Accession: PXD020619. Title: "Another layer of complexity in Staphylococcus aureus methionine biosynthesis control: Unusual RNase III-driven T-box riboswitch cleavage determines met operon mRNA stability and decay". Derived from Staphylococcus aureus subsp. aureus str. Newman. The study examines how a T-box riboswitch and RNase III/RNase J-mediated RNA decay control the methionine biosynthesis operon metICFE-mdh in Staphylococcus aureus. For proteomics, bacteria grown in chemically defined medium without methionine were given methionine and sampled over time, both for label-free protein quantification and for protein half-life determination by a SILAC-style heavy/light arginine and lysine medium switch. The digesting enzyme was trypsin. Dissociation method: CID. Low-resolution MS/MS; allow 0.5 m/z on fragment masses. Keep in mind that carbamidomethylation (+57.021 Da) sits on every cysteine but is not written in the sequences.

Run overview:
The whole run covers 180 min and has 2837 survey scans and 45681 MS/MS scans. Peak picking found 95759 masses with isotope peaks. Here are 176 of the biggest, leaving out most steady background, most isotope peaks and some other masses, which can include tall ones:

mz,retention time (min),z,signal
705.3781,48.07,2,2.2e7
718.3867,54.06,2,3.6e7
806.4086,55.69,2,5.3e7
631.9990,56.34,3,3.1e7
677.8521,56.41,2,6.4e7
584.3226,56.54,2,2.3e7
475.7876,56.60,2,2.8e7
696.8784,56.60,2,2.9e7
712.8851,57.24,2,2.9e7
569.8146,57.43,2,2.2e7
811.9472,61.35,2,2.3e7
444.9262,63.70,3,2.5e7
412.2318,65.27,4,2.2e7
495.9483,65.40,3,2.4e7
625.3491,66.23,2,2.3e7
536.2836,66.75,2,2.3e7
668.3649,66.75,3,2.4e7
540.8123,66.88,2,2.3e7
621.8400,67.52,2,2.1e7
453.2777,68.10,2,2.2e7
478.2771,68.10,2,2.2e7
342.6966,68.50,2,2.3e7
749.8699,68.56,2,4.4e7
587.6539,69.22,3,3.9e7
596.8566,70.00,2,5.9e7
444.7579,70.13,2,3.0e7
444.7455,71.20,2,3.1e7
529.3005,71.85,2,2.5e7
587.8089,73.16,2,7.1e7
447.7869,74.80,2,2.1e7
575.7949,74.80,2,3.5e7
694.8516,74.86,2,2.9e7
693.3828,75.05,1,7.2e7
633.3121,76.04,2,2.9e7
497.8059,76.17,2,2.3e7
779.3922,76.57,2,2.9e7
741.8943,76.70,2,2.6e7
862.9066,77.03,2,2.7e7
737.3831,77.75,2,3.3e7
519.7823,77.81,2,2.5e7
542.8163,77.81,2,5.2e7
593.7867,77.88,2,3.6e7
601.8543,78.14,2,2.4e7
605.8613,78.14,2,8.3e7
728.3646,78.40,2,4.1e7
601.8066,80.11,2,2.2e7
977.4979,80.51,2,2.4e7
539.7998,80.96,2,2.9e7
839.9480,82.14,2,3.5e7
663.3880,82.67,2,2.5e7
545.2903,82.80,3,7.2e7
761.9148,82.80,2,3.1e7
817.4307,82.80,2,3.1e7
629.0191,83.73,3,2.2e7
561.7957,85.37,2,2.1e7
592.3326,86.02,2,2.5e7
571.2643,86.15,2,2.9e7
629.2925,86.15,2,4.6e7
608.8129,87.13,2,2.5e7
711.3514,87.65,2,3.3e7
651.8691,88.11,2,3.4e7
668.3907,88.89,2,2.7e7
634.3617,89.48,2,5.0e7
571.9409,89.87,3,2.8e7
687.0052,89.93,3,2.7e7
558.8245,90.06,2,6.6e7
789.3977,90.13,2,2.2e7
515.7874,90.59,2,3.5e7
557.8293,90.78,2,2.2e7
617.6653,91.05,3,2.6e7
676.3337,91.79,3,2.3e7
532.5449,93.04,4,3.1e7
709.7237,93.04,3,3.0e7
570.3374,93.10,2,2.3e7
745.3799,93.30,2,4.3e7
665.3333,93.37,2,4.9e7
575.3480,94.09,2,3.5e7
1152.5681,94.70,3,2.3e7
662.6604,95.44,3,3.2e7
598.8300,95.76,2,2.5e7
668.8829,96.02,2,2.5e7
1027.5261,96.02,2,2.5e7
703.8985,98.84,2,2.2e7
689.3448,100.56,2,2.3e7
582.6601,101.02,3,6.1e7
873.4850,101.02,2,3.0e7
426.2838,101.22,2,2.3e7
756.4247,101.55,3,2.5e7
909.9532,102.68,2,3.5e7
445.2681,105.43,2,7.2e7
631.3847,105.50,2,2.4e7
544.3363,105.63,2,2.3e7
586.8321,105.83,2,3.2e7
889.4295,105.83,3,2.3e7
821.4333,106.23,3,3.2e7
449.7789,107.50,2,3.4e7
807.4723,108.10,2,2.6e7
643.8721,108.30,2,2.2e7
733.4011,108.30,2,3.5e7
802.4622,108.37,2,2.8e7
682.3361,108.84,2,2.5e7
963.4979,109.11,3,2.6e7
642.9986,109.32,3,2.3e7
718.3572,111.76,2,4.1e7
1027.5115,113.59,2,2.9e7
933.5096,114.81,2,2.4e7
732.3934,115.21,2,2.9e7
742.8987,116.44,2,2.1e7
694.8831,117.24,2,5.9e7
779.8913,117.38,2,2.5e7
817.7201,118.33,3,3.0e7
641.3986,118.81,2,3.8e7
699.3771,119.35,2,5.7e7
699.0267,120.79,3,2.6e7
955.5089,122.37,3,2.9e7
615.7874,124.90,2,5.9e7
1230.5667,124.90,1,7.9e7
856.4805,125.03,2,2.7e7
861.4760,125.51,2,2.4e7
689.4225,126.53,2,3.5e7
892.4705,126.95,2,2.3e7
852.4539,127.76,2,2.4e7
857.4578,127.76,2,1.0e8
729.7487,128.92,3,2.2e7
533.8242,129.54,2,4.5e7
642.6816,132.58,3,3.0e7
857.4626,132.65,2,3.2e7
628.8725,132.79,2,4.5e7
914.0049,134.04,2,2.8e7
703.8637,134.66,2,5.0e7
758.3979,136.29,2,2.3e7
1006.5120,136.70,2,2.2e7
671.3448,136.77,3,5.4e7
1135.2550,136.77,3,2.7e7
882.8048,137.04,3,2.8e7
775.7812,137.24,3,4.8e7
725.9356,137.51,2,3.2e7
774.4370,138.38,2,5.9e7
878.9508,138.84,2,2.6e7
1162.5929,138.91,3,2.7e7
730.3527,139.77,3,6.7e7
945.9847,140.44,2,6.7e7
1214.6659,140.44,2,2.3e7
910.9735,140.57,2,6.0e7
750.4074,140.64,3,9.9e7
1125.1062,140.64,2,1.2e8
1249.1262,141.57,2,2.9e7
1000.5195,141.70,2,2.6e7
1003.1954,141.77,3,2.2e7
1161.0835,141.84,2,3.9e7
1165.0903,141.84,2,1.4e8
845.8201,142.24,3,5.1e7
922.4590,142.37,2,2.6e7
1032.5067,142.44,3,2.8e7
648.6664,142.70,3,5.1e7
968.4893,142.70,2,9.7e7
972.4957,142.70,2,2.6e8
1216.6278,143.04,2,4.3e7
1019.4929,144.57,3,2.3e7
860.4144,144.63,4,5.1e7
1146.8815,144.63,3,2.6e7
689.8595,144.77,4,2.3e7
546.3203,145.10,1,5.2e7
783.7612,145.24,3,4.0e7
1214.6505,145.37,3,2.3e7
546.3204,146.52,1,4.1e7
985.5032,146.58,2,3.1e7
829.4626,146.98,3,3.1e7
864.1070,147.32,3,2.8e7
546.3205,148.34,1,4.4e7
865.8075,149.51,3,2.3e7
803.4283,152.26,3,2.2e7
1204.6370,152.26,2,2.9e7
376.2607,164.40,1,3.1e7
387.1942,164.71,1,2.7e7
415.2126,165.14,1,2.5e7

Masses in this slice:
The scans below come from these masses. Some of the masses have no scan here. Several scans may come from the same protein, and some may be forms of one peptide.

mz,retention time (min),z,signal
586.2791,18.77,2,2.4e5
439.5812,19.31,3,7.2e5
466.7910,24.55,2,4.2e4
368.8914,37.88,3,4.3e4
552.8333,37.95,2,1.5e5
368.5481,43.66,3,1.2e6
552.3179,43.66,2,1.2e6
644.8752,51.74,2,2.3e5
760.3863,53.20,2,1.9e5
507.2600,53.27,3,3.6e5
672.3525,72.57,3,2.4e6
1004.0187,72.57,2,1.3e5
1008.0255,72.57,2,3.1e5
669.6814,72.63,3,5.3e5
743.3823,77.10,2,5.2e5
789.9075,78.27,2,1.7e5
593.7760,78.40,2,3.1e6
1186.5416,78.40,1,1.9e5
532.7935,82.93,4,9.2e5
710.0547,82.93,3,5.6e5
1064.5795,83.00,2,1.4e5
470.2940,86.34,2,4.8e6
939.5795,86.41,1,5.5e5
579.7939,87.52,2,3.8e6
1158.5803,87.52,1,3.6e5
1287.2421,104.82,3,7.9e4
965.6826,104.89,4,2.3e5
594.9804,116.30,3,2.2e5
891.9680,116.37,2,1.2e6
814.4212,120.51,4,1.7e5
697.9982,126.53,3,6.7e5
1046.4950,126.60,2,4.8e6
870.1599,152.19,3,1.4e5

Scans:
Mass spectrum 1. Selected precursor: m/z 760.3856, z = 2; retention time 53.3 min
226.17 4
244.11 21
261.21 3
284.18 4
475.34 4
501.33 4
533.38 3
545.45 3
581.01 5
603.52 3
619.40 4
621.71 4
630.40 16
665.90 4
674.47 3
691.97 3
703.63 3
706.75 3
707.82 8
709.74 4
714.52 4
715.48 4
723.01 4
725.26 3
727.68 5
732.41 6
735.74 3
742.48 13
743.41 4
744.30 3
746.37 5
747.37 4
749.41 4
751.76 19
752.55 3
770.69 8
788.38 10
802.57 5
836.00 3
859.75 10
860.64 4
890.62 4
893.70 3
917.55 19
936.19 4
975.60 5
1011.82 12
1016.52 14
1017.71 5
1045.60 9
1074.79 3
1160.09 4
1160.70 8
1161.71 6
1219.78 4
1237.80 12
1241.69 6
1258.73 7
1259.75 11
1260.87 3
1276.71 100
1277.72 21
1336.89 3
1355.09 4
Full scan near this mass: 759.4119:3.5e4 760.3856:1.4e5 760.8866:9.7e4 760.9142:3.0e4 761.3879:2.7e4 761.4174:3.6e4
Call: FIVDKENEVSDPK (99%)
From: Cell division protein FtsA (ftsA, P63764)
Matched peaks: 226.17: y2-H2O, 261.21: b2, 475.34: b4, 545.45: y5, 581.01: y10++, 603.52: b5, 630.40: y11++, 674.47: y6, 714.52: b6-H2O, 715.48: b6-NH3, 732.41: b6, 751.76: prec-H2O++, 788.38: y7, 917.55: y8, 975.60: b8, 1045.60: y9, 1074.79: b9, 1160.70: y10, 1161.71: b10, 1241.69: y11-H2O, 1258.73: b11-H2O, 1259.75: y11, 1260.87: y11 13C, 1276.71: b11, 1277.72: b11 13C

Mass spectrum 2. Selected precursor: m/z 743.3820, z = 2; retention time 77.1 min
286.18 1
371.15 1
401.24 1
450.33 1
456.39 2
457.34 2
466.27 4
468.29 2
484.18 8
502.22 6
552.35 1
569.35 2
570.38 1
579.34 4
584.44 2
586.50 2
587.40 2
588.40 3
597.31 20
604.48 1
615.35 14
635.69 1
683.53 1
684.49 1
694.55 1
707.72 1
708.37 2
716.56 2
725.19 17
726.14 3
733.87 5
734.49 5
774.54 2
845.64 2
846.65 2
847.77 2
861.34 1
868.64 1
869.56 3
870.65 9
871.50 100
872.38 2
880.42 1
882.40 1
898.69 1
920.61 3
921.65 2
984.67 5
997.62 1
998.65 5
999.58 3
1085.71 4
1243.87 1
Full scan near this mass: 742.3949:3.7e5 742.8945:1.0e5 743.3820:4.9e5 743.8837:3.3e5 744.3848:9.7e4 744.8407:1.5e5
Call: ISAETIPGEGFAGAR[+10.0083] (90%)
From: Uncharacterized protein (NWMN_0354, A0A0H3KAT0)
Matched peaks: 484.18: b5-H2O, 502.22: b5, 587.40: a6, 588.40: y6, 597.31: b6-H2O, 615.35: b6, 734.49: prec-H2O++, 870.65: a9, 871.50: y9, 872.38: y9 13C, 984.67: y10, 1085.71: y11

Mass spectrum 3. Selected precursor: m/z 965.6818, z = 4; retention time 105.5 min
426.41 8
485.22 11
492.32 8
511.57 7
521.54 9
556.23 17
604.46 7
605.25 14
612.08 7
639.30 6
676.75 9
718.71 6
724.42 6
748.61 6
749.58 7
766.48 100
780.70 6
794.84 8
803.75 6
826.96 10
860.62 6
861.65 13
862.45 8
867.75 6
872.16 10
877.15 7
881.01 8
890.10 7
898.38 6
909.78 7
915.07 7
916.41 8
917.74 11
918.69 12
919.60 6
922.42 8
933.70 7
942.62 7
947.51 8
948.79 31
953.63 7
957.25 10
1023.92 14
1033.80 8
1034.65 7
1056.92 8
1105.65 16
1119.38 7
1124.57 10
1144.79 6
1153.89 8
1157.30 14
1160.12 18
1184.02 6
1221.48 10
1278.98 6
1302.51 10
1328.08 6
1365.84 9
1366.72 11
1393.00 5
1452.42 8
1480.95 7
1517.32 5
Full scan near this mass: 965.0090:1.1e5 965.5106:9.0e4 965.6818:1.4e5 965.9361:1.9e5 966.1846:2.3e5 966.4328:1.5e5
Call: no peptide assigned

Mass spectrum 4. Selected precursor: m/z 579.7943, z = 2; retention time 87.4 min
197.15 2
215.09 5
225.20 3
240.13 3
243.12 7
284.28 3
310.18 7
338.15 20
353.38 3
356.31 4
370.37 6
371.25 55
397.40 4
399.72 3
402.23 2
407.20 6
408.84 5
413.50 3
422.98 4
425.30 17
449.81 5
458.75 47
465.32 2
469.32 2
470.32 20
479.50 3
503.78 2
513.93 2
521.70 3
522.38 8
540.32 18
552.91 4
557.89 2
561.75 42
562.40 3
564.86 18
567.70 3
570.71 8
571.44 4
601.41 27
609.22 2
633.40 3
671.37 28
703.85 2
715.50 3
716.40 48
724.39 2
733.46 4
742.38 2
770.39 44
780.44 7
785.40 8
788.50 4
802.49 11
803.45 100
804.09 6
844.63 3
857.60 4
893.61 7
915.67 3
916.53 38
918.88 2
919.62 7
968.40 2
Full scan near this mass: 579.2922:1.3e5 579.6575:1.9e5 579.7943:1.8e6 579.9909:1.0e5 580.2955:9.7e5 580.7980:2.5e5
Call: ELLSDMVSEK[+8.0142] (99%)
From: Cell division protein FtsA (ftsA, P63764)
Matched peaks: 225.20: b2-H2O, 243.12: b2, 284.28: y2, 338.15: b3-H2O, 356.31: b3, 371.25: y3, 425.30: b4-H2O, 458.75: y8++, 470.32: y4, 540.32: b5-H2O, 570.71: prec-H2O++, 601.41: y5, 671.37: b6-H2O, 716.40: y6, 770.39: b7-H2O, 785.40: y7-H2O, 788.50: b7, 803.45: y7, 916.53: y8

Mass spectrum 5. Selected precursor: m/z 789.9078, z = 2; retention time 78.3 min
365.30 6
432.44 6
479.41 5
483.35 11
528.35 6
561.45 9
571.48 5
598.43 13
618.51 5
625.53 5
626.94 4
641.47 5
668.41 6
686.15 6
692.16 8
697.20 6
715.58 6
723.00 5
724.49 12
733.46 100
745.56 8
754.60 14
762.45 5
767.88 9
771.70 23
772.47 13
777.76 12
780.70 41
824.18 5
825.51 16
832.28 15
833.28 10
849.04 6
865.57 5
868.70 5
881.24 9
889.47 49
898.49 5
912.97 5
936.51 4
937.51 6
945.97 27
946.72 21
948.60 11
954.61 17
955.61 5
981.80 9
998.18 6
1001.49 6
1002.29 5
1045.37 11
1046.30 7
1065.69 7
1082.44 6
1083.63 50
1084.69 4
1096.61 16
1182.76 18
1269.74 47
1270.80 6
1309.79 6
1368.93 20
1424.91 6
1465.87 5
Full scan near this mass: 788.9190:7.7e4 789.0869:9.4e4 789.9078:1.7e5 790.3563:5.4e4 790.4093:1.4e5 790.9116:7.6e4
Call: IPVSVEENIDNVDK[+8.0142] (99%)
From: Uncharacterized protein (NWMN_0354, A0A0H3KAT0)
Matched peaks: 479.41: b5-NH3, 483.35: y4, 598.43: y5, 625.53: b6, 724.49: y13-H2O++, 733.46: y13++, 754.60: b7, 780.70: prec-H2O++, 825.51: y7, 868.70: b8, 936.51: y8-H2O, 937.51: y8-NH3, 954.61: y8, 955.61: y8 13C, 1065.69: y9-H2O, 1083.63: y9, 1084.69: y9 13C, 1096.61: b10, 1182.76: y10, 1269.74: y11, 1270.80: y11 13C, 1309.79: b12, 1368.93: y12, 1424.91: b13, 1465.87: y13

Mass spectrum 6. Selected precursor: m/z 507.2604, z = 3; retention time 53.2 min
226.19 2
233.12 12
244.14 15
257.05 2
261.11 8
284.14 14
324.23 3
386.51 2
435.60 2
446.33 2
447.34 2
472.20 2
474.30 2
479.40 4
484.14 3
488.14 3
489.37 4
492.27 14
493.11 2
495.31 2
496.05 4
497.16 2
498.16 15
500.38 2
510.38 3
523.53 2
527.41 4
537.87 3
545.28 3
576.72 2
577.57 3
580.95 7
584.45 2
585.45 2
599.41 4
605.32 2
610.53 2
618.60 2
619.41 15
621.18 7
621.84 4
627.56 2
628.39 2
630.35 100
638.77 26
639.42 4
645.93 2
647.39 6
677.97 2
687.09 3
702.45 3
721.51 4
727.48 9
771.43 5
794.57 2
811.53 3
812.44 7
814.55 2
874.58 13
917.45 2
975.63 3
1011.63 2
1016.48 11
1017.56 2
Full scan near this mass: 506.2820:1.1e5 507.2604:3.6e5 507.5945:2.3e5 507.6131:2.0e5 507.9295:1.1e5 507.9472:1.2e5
The same neutral mass as scan 1, at another charge and at about the same time. The peaks in common include scan 1's b2, b8, y5, y8, y10++ and y11++.
Call: FIVDKENEVSDPK (99%)
From: Cell division protein FtsA (ftsA, P63764)
Matched peaks: 233.12: a2, 244.14: y2, 261.11: b2, 446.33: y4, 523.53: y9++, 537.87: b9++, 545.28: y5, 580.95: y10++, 630.35: y11++, 638.77: b11++, 917.45: y8, 975.63: b8

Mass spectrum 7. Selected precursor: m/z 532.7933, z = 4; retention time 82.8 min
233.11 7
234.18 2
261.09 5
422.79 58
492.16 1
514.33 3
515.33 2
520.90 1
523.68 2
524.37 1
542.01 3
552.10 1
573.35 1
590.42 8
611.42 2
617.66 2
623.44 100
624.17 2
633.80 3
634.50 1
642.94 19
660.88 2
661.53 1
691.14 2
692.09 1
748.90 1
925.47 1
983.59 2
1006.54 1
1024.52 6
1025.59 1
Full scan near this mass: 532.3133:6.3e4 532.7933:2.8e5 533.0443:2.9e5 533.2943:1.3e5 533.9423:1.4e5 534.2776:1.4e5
Call: FIVDK[+8.0142]ENEVSDPK[+8.0142]ELIAR[+10.0083] (99%)
From: Cell division protein FtsA (ftsA, P63764)
Matched peaks: 233.11: a2, 261.09: b2, 422.79: y7++, 523.68: y9++, 542.01: b9++, 590.42: y15+++, 623.44: y16+++, 633.80: b11-H2O++, 642.94: b11++

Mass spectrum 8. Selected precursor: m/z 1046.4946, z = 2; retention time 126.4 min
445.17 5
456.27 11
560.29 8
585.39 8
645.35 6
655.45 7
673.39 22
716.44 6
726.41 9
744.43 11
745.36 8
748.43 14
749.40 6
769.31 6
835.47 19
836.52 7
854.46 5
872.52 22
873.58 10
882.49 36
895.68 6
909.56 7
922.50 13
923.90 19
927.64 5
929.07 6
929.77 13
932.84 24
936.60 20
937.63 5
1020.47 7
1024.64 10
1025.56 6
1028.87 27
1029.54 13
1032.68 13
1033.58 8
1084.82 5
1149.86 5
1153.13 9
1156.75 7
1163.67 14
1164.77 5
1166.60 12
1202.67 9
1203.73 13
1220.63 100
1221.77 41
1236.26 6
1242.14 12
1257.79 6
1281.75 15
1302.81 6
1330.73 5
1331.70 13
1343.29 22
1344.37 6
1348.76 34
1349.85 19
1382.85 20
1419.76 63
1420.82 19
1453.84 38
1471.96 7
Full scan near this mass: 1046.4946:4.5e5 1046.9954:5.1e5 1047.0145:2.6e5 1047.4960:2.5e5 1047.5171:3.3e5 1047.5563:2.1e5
Call: DITDDIAQGLNTSYETAEK[+8.0142] (99%)
From: Cell division protein FtsA (ftsA, P63764)
Matched peaks: 445.17: b4, 456.27: y4, 560.29: b5, 585.39: y5, 645.35: a6, 655.45: b6-H2O, 673.39: b6, 716.44: a7, 726.41: b7-H2O, 744.43: b7, 748.43: y6, 749.40: y6 13C, 835.47: y7, 836.52: y7 13C, 854.46: b8-H2O, 872.52: b8, 873.58: b8 13C, 932.84: y17++, 936.60: y8, 937.63: y8 13C, 1024.64: b10-H2O, 1156.75: b11, 1163.67: y10, 1164.77: y10 13C, 1202.67: y11-H2O, 1203.73: y11-NH3, 1220.63: y11, 1221.77: y11 13C, 1257.79: b12, 1330.73: y12-H2O, 1331.70: y12-NH3, 1348.76: y12, 1349.85: y12 13C, 1419.76: y13, 1420.82: y13 13C

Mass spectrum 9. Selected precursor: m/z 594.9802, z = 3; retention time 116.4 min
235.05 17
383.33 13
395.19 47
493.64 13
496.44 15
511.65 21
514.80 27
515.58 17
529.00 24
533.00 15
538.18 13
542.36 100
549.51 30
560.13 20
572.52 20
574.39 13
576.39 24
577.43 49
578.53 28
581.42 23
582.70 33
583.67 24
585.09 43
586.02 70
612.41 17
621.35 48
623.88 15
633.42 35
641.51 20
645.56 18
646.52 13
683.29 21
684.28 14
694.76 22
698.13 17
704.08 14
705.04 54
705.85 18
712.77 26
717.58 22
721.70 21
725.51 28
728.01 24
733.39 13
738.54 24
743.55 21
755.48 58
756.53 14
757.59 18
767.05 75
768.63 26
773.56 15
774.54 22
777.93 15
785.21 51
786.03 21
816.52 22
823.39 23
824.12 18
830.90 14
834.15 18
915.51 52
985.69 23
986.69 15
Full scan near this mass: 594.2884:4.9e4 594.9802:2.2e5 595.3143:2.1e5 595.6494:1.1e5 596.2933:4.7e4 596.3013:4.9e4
Call: NDVQETEVINVFPIR[+10.0083] (99%)
From: Cell division protein FtsA (ftsA, P63764)
Matched peaks: 395.19: y3, 514.80: b9++, 542.36: y4, 586.02: b5, 621.35: b11++, 641.51: y5, 694.76: b12++, 728.01: y12++, 743.55: b13++, 755.48: y6, 756.53: y6 13C, 816.52: b7, 915.51: b8

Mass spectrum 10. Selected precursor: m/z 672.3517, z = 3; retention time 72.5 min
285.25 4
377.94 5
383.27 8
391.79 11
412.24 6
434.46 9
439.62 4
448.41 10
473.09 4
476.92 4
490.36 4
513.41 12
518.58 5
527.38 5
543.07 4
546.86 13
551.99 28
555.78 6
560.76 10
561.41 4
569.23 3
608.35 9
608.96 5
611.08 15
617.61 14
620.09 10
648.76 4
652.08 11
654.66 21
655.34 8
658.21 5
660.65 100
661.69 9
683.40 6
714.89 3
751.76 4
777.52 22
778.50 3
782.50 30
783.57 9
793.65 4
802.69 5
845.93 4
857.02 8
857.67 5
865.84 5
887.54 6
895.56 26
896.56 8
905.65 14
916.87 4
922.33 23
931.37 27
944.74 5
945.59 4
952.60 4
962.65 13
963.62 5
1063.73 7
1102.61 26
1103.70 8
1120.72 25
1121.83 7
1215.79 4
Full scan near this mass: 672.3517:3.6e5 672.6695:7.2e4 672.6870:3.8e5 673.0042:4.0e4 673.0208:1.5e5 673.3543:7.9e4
Call: FHNGINVIGTGQTYTSGIK[+8.0142] (99%)
From: Cell division protein FtsA (ftsA, P63764)
Matched peaks: 285.25: b2, 391.79: b7++, 412.24: y4, 448.41: b8++, 476.92: b9++, 513.41: y5, 527.38: b10++, 546.86: b11-H2O++, 551.99: y11-H2O++, 560.76: y11++, 569.23: b5, 611.08: b12-H2O++, 617.61: y12++, 620.09: b12++, 683.40: b6, 777.52: y7, 778.50: y7 13C, 782.50: b7, 783.57: b7 13C, 802.69: b15++, 845.93: b16++, 857.02: y17-H2O++, 887.54: y8-H2O, 895.56: b8, 896.56: b8 13C, 905.65: y8, 931.37: b18++, 952.60: b9, 962.65: y9, 963.62: y9 13C, 1063.73: y10, 1102.61: y11-H2O, 1103.70: y11-H2O 13C, 1120.72: y11, 1121.83: y11 13C, 1215.79: y12-H2O

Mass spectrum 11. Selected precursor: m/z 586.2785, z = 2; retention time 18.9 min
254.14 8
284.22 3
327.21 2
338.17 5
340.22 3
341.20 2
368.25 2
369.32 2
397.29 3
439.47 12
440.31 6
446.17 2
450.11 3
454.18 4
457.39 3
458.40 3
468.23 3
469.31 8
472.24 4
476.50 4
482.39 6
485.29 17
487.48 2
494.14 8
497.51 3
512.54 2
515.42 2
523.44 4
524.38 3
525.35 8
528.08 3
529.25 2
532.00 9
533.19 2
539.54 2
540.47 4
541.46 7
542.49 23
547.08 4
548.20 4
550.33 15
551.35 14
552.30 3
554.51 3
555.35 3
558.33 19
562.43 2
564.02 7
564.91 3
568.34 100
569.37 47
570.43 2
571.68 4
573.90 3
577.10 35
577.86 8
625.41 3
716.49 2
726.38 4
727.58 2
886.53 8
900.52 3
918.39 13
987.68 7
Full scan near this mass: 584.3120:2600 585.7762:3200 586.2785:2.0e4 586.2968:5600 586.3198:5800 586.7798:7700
Call: SPTCTQQDVK[+8.0142] (99%)
From: Probable manganese-dependent inorganic pyrophosphatase (ppaC, P65752)
Matched peaks: 254.14: y2, 369.32: y3, 446.17: b4, 485.29: y8-H2O++, 494.14: y8++, 547.08: b5, 577.10: prec-H2O++, 625.41: y5, 726.38: y6, 727.58: y6 13C, 886.53: y7, 918.39: b8

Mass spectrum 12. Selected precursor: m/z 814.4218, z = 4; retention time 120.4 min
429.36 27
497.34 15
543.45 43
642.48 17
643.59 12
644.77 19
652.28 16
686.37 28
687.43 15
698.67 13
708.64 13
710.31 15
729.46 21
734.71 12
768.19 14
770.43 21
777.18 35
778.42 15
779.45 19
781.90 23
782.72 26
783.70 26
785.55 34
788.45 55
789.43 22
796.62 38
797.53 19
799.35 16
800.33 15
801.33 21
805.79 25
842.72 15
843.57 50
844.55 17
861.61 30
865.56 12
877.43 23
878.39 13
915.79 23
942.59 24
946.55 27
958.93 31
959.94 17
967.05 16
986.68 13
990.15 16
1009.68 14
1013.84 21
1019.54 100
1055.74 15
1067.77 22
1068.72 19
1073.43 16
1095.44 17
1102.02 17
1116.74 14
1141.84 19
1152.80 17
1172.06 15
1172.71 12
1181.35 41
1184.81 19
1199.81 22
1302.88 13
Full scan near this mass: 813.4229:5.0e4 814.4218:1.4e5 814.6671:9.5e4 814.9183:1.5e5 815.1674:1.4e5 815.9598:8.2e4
Call: unassigned

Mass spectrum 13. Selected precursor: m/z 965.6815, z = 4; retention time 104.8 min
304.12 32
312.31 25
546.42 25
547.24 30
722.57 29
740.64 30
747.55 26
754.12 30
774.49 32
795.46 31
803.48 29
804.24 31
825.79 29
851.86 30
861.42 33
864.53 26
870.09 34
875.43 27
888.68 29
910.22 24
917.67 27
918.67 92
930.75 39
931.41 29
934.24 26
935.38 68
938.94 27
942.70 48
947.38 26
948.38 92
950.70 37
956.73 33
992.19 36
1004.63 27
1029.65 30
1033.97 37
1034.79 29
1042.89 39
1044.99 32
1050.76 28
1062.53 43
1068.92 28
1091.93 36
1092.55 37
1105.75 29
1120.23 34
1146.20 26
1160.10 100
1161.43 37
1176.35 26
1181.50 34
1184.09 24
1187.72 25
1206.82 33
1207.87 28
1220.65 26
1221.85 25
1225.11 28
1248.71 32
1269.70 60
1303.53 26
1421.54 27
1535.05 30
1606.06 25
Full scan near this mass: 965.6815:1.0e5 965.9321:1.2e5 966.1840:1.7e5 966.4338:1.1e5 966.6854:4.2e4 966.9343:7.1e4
Call: HQYGHAFYDSASDQDIFTVEQVDSDETVQYTQK[+8.0142] (99%)
From: Cell division protein FtsA (ftsA, P63764)
Matched peaks: 312.31: b5++, 547.24: y4, 740.64: b13++, 774.49: y6, 875.43: y7, 918.67: b16++, 992.19: b17++, 1004.63: y8 or b8, 1029.65: b27+++, 1042.89: b18++, 1091.93: b19++, 1206.82: y10, 1207.87: y10 13C, 1220.65: b21++, 1248.71: y21++, 1535.05: b27-H2O++

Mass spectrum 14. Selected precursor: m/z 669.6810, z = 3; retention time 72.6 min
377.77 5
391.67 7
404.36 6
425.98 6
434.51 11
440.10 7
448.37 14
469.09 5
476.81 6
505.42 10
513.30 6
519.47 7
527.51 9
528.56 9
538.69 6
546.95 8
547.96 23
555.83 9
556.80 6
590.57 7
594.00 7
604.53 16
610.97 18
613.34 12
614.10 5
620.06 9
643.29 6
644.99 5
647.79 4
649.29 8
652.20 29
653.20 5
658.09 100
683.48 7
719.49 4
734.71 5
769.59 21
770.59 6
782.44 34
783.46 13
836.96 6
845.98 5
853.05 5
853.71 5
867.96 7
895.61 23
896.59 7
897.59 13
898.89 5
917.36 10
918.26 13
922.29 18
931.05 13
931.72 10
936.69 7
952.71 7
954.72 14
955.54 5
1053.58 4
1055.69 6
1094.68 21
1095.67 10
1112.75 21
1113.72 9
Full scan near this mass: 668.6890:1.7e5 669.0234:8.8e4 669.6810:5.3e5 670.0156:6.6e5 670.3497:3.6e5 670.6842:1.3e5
Against scan 10, this peptide measures about 8.01 Da lighter. Recurring here: that scan's b6, b7, b8, b8++, b9, b10++ and b12++. Shifted by that mass: that scan's y4 to 404.36, y5 to 505.42, y7 to 769.59, y8 to 897.59, y9 to 954.72.
Call: FHNGINVIGTGQTYTSGIK (99%)
From: Cell division protein FtsA (ftsA, P63764)
Matched peaks: 404.36: y4, 448.37: b8++, 505.42: y5, 527.51: b10++, 528.56: y10++, 555.83: b11++, 604.53: y12-H2O++, 610.97: b12-H2O++, 613.34: y12++, 620.06: b12++, 683.48: b6, 769.59: y7, 770.59: y7 13C, 782.44: b7, 783.46: b7 13C, 895.61: b8, 896.59: b8 13C, 897.59: y8, 952.71: b9, 954.72: y9, 955.54: y9 13C, 1053.58: b10, 1055.69: y10, 1112.75: y11, 1113.72: y11 13C

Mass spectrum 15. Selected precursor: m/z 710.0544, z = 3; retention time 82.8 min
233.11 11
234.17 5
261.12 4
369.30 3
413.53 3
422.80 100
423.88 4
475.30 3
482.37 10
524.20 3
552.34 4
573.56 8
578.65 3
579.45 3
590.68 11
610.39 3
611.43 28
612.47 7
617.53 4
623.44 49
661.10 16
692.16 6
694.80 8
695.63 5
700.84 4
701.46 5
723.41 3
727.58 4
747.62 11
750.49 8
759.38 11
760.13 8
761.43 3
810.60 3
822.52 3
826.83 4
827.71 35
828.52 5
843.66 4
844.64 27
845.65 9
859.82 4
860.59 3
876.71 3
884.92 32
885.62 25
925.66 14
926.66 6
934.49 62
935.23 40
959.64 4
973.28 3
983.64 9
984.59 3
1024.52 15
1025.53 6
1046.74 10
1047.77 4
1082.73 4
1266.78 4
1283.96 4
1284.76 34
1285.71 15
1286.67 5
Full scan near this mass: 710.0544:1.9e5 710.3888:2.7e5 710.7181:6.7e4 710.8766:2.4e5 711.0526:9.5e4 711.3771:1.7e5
Same neutral mass as scan 7, in a different charge state and at about the same time. The peaks in common include that scan's b2, y7++, y15+++ and y16+++.
Call: FIVDK[+8.0142]ENEVSDPK[+8.0142]ELIAR[+10.0083] (99%)
From: Cell division protein FtsA (ftsA, P63764)
Matched peaks: 261.12: b2, 369.30: y3, 422.80: y7++, 475.30: b4, 482.37: y4, 573.56: y10++, 590.68: y15+++, 611.43: b5 or y5, 623.44: y16+++, 661.10: y17+++, 694.80: y12++, 723.41: b6-NH3, 747.62: y6, 759.38: y13++ or b13++, 827.71: y14++, 844.64: y7, 845.65: y7 13C, 884.92: y15++, 925.66: y16-H2O++, 934.49: y16++, 959.64: y8, 983.64: b8, 984.59: b8 13C, 1046.74: y9, 1047.77: y9 13C, 1082.73: b9, 1266.78: b11-H2O, 1284.76: b11, 1285.71: b11 13C

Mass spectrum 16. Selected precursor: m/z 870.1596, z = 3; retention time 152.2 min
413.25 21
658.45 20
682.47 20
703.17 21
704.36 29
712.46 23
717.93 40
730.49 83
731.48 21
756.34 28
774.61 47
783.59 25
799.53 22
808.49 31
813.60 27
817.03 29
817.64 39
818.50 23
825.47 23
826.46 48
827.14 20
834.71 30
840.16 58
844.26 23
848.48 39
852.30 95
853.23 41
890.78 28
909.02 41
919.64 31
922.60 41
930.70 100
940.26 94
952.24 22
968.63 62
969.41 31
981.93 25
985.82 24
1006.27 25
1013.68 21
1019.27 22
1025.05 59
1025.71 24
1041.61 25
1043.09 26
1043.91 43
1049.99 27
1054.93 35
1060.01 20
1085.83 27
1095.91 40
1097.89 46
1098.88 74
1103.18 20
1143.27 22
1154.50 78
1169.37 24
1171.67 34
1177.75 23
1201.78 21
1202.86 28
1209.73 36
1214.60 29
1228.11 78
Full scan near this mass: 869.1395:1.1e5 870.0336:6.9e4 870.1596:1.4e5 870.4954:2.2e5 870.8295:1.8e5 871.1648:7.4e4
Call: GFEIK[+8.0142]PEIAGLMLSAIISDSLLFK[+8.0142] (99%)
From: Probable manganese-dependent inorganic pyrophosphatase (ppaC, P65752)
Matched peaks: 730.49: y6, 731.48: y6 13C, 783.59: b15++, 808.49: y15++, 817.64: y7, 818.50: y7 13C, 840.16: b16++, 844.26: y16++, 922.60: b8, 930.70: y8, 940.26: b18++, 1013.68: y19++, 1025.71: y9-H2O, 1043.91: y9, 1097.89: b21++, 1154.50: b22++, 1201.78: y11, 1202.86: y22++, 1228.11: b23++

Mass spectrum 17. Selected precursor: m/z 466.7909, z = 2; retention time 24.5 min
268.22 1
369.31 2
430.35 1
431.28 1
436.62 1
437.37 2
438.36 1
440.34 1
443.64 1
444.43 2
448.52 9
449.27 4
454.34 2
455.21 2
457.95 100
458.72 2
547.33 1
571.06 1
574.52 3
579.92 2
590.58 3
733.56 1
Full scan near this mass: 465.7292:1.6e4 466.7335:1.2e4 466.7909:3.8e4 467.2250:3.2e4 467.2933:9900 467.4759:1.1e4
Call: QAIK[+8.0142]DTIK[+8.0142] (55%)
From: Cell division protein FtsA (ftsA, P63764), if the peptide is right
Matched peaks: 369.31: y3, 457.95: prec-H2O++

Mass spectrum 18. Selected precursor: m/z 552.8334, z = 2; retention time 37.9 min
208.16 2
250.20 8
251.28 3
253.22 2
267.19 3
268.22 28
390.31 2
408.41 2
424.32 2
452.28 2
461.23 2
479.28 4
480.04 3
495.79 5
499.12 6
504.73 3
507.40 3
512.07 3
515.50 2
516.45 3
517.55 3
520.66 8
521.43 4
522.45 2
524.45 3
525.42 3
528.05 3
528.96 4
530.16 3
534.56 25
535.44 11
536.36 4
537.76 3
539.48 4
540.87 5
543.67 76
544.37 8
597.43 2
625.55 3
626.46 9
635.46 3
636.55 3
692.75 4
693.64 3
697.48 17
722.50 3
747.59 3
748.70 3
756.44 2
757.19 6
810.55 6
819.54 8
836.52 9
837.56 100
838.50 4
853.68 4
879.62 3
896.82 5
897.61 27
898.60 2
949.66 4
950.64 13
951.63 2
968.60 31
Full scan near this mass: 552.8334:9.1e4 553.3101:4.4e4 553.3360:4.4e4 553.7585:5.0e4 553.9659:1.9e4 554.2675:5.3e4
Call: K[+8.0142]ASIASGVDIK[+8.0142] (99%)
From: Cell division protein FtsA (ftsA, P63764)
Matched peaks: 208.16: b2, 267.19: a3, 268.22: y2, 390.31: b4-H2O, 408.41: b4, 479.28: b5, 539.48: y5, 543.67: prec-H2O++, 626.46: y6, 697.48: y7, 722.50: b8, 810.55: y8, 819.54: b9-H2O, 837.56: b9, 838.50: b9 13C, 879.62: y9-H2O, 897.61: y9, 898.60: y9 13C, 950.64: b10, 968.60: y10

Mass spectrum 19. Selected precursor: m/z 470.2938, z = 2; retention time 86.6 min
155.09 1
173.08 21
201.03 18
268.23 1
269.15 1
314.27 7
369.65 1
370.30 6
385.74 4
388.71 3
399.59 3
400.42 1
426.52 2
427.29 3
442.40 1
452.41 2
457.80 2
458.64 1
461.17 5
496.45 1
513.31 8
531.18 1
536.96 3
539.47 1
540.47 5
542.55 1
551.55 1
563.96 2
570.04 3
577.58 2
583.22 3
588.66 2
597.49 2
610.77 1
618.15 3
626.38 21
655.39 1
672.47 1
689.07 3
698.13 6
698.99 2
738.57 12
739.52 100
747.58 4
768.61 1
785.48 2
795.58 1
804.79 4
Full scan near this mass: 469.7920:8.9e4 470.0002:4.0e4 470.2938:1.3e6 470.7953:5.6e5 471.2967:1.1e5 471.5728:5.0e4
Call: SILINMIK[+8.0142] (99%)
From: Cell division protein FtsA (ftsA, P63764)
Matched peaks: 173.08: a2, 201.03: b2, 314.27: b3, 370.30: y6++, 427.29: b4, 626.38: y5, 739.52: y6, 785.48: b7

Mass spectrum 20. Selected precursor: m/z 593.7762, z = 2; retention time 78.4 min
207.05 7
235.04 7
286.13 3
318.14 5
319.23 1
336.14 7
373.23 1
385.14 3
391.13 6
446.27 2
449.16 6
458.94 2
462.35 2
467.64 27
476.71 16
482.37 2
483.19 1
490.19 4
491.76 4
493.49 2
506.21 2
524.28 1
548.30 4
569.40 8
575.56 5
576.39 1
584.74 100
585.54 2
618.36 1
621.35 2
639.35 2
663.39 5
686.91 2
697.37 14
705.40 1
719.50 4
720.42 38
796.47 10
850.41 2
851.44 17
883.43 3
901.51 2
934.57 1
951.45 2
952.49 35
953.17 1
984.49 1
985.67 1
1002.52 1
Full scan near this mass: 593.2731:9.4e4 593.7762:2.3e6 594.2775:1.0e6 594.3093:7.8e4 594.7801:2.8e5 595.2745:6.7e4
Call: SFTMGDYVTR[+10.0083] (99%)
From: Probable manganese-dependent inorganic pyrophosphatase (ppaC, P65752)
Matched peaks: 207.05: a2, 235.04: b2, 286.13: y2, 318.14: b3-H2O, 336.14: b3, 385.14: y3, 449.16: b4-H2O, 467.64: y8-H2O++, 476.71: y8++, 524.28: b5, 548.30: y4, 584.74: prec-H2O++, 663.39: y5, 720.42: y6, 851.44: y7, 883.43: b8-H2O, 952.49: y8

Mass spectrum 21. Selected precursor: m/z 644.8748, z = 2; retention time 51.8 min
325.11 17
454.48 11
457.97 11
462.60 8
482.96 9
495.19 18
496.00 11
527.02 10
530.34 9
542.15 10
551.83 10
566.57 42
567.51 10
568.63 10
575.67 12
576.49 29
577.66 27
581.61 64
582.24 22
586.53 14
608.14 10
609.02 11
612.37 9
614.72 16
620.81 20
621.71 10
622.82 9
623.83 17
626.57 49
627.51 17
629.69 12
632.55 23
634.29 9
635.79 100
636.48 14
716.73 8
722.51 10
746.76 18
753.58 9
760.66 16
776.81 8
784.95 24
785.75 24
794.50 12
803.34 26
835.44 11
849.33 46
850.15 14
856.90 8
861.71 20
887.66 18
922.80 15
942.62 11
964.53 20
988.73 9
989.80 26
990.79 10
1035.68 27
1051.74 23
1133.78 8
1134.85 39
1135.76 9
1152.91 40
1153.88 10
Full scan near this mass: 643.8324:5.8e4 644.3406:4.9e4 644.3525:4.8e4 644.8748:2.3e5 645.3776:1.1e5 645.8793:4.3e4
Call: K[+8.0142]TEQNILEAVK[+8.0142] (99%)
From: DNA polymerase beta (rpoD, A0A0H3KFV8)
Matched peaks: 454.48: y4, 495.19: b4, 635.79: prec-H2O++, 722.51: b6, 794.50: y7, 835.44: b7, 922.80: y8, 964.53: b8, 1035.68: b9, 1051.74: y9, 1134.85: b10, 1135.76: b10 13C, 1152.91: y10, 1153.88: y10 13C

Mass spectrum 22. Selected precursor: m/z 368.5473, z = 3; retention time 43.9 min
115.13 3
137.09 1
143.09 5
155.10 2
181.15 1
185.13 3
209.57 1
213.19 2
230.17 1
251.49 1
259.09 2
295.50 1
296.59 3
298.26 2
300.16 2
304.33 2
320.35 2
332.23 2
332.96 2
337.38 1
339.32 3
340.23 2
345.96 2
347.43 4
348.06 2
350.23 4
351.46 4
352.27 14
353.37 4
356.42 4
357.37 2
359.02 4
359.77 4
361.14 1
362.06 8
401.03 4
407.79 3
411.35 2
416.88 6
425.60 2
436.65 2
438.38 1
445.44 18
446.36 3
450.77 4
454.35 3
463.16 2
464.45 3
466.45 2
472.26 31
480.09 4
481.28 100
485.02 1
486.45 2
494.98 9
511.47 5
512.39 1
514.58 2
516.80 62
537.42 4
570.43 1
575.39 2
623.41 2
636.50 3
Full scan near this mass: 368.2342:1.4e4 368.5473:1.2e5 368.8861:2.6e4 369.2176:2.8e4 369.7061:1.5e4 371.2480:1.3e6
Call: AAEELK[+8.0142]DIAK[+8.0142] (99%)
From: Probable manganese-dependent inorganic pyrophosphatase (ppaC, P65752)
Matched peaks: 115.13: a2, 143.09: b2, 339.32: y3, 352.27: y6++, 416.88: y7++, 454.35: y4, 472.26: y8-H2O++, 481.28: y8++, 516.80: y9++

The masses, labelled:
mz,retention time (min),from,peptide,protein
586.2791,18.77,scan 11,SPTCTQQDVK[+8.0142],ppaC
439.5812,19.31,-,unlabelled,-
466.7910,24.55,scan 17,QAIK[+8.0142]DTIK[+8.0142] (uncertain),"ftsA, if the peptide is right"
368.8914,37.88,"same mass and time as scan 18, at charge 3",K[+8.0142]ASIASGVDIK[+8.0142],ftsA
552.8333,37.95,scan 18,K[+8.0142]ASIASGVDIK[+8.0142],ftsA
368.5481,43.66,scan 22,AAEELK[+8.0142]DIAK[+8.0142],ppaC
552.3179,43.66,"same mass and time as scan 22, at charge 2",AAEELK[+8.0142]DIAK[+8.0142],ppaC
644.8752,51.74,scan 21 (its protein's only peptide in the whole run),K[+8.0142]TEQNILEAVK[+8.0142],rpoD (rests on one peptide)
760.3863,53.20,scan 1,FIVDKENEVSDPK,ftsA
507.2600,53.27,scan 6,FIVDKENEVSDPK,ftsA
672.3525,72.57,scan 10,FHNGINVIGTGQTYTSGIK[+8.0142],ftsA
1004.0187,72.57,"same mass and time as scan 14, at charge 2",FHNGINVIGTGQTYTSGIK,ftsA
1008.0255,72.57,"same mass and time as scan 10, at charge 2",FHNGINVIGTGQTYTSGIK[+8.0142],ftsA
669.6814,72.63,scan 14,FHNGINVIGTGQTYTSGIK,ftsA
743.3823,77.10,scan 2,ISAETIPGEGFAGAR[+10.0083],Uncharacterized protein (A0A0H3KAT0)
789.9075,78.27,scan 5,IPVSVEENIDNVDK[+8.0142],Uncharacterized protein (A0A0H3KAT0)
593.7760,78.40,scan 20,SFTMGDYVTR[+10.0083],ppaC
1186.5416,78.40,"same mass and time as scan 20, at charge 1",SFTMGDYVTR[+10.0083],ppaC
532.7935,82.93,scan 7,FIVDK[+8.0142]ENEVSDPK[+8.0142]ELIAR[+10.0083],ftsA
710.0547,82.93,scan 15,FIVDK[+8.0142]ENEVSDPK[+8.0142]ELIAR[+10.0083],ftsA
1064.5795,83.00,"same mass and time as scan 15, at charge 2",FIVDK[+8.0142]ENEVSDPK[+8.0142]ELIAR[+10.0083],ftsA
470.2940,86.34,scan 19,SILINMIK[+8.0142],ftsA
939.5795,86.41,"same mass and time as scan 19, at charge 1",SILINMIK[+8.0142],ftsA
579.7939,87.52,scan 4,ELLSDMVSEK[+8.0142],ftsA
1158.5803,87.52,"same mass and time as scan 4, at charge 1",ELLSDMVSEK[+8.0142],ftsA
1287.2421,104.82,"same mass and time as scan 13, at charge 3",HQYGHAFYDSASDQDIFTVEQVDSDETVQYTQK[+8.0142],ftsA
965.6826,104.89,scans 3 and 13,HQYGHAFYDSASDQDIFTVEQVDSDETVQYTQK[+8.0142],ftsA
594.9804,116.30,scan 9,NDVQETEVINVFPIR[+10.0083],ftsA
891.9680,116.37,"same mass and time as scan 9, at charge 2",NDVQETEVINVFPIR[+10.0083],ftsA
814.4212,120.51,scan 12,unlabelled,-
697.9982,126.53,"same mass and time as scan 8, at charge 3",DITDDIAQGLNTSYETAEK[+8.0142],ftsA
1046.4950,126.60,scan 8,DITDDIAQGLNTSYETAEK[+8.0142],ftsA
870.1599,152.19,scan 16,GFEIK[+8.0142]PEIAGLMLSAIISDSLLFK[+8.0142],ppaC

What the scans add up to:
- Scans 1, 4, 6, 7, 8, 9, 10, 13, 14, 15, 18 and 19: 9 peptides of Cell division protein FtsA (ftsA, P63764). These scans cover residues 24-42, 62-72, 116-148, 163-170, 234-252, 255-287 and 334-343 of its 470 residues. Scan 17 may belong here too.
- Scans 2 and 5: 2 peptides of Uncharacterized protein (NWMN_0354, A0A0H3KAT0). These scans cover residues 197-210 and 247-261 of its 293 residues.
- Scans 11, 16, 20 and 22: 4 peptides of Probable manganese-dependent inorganic pyrophosphatase (ppaC, P65752). These scans cover residues 131-174 and 206-215 of its 309 residues.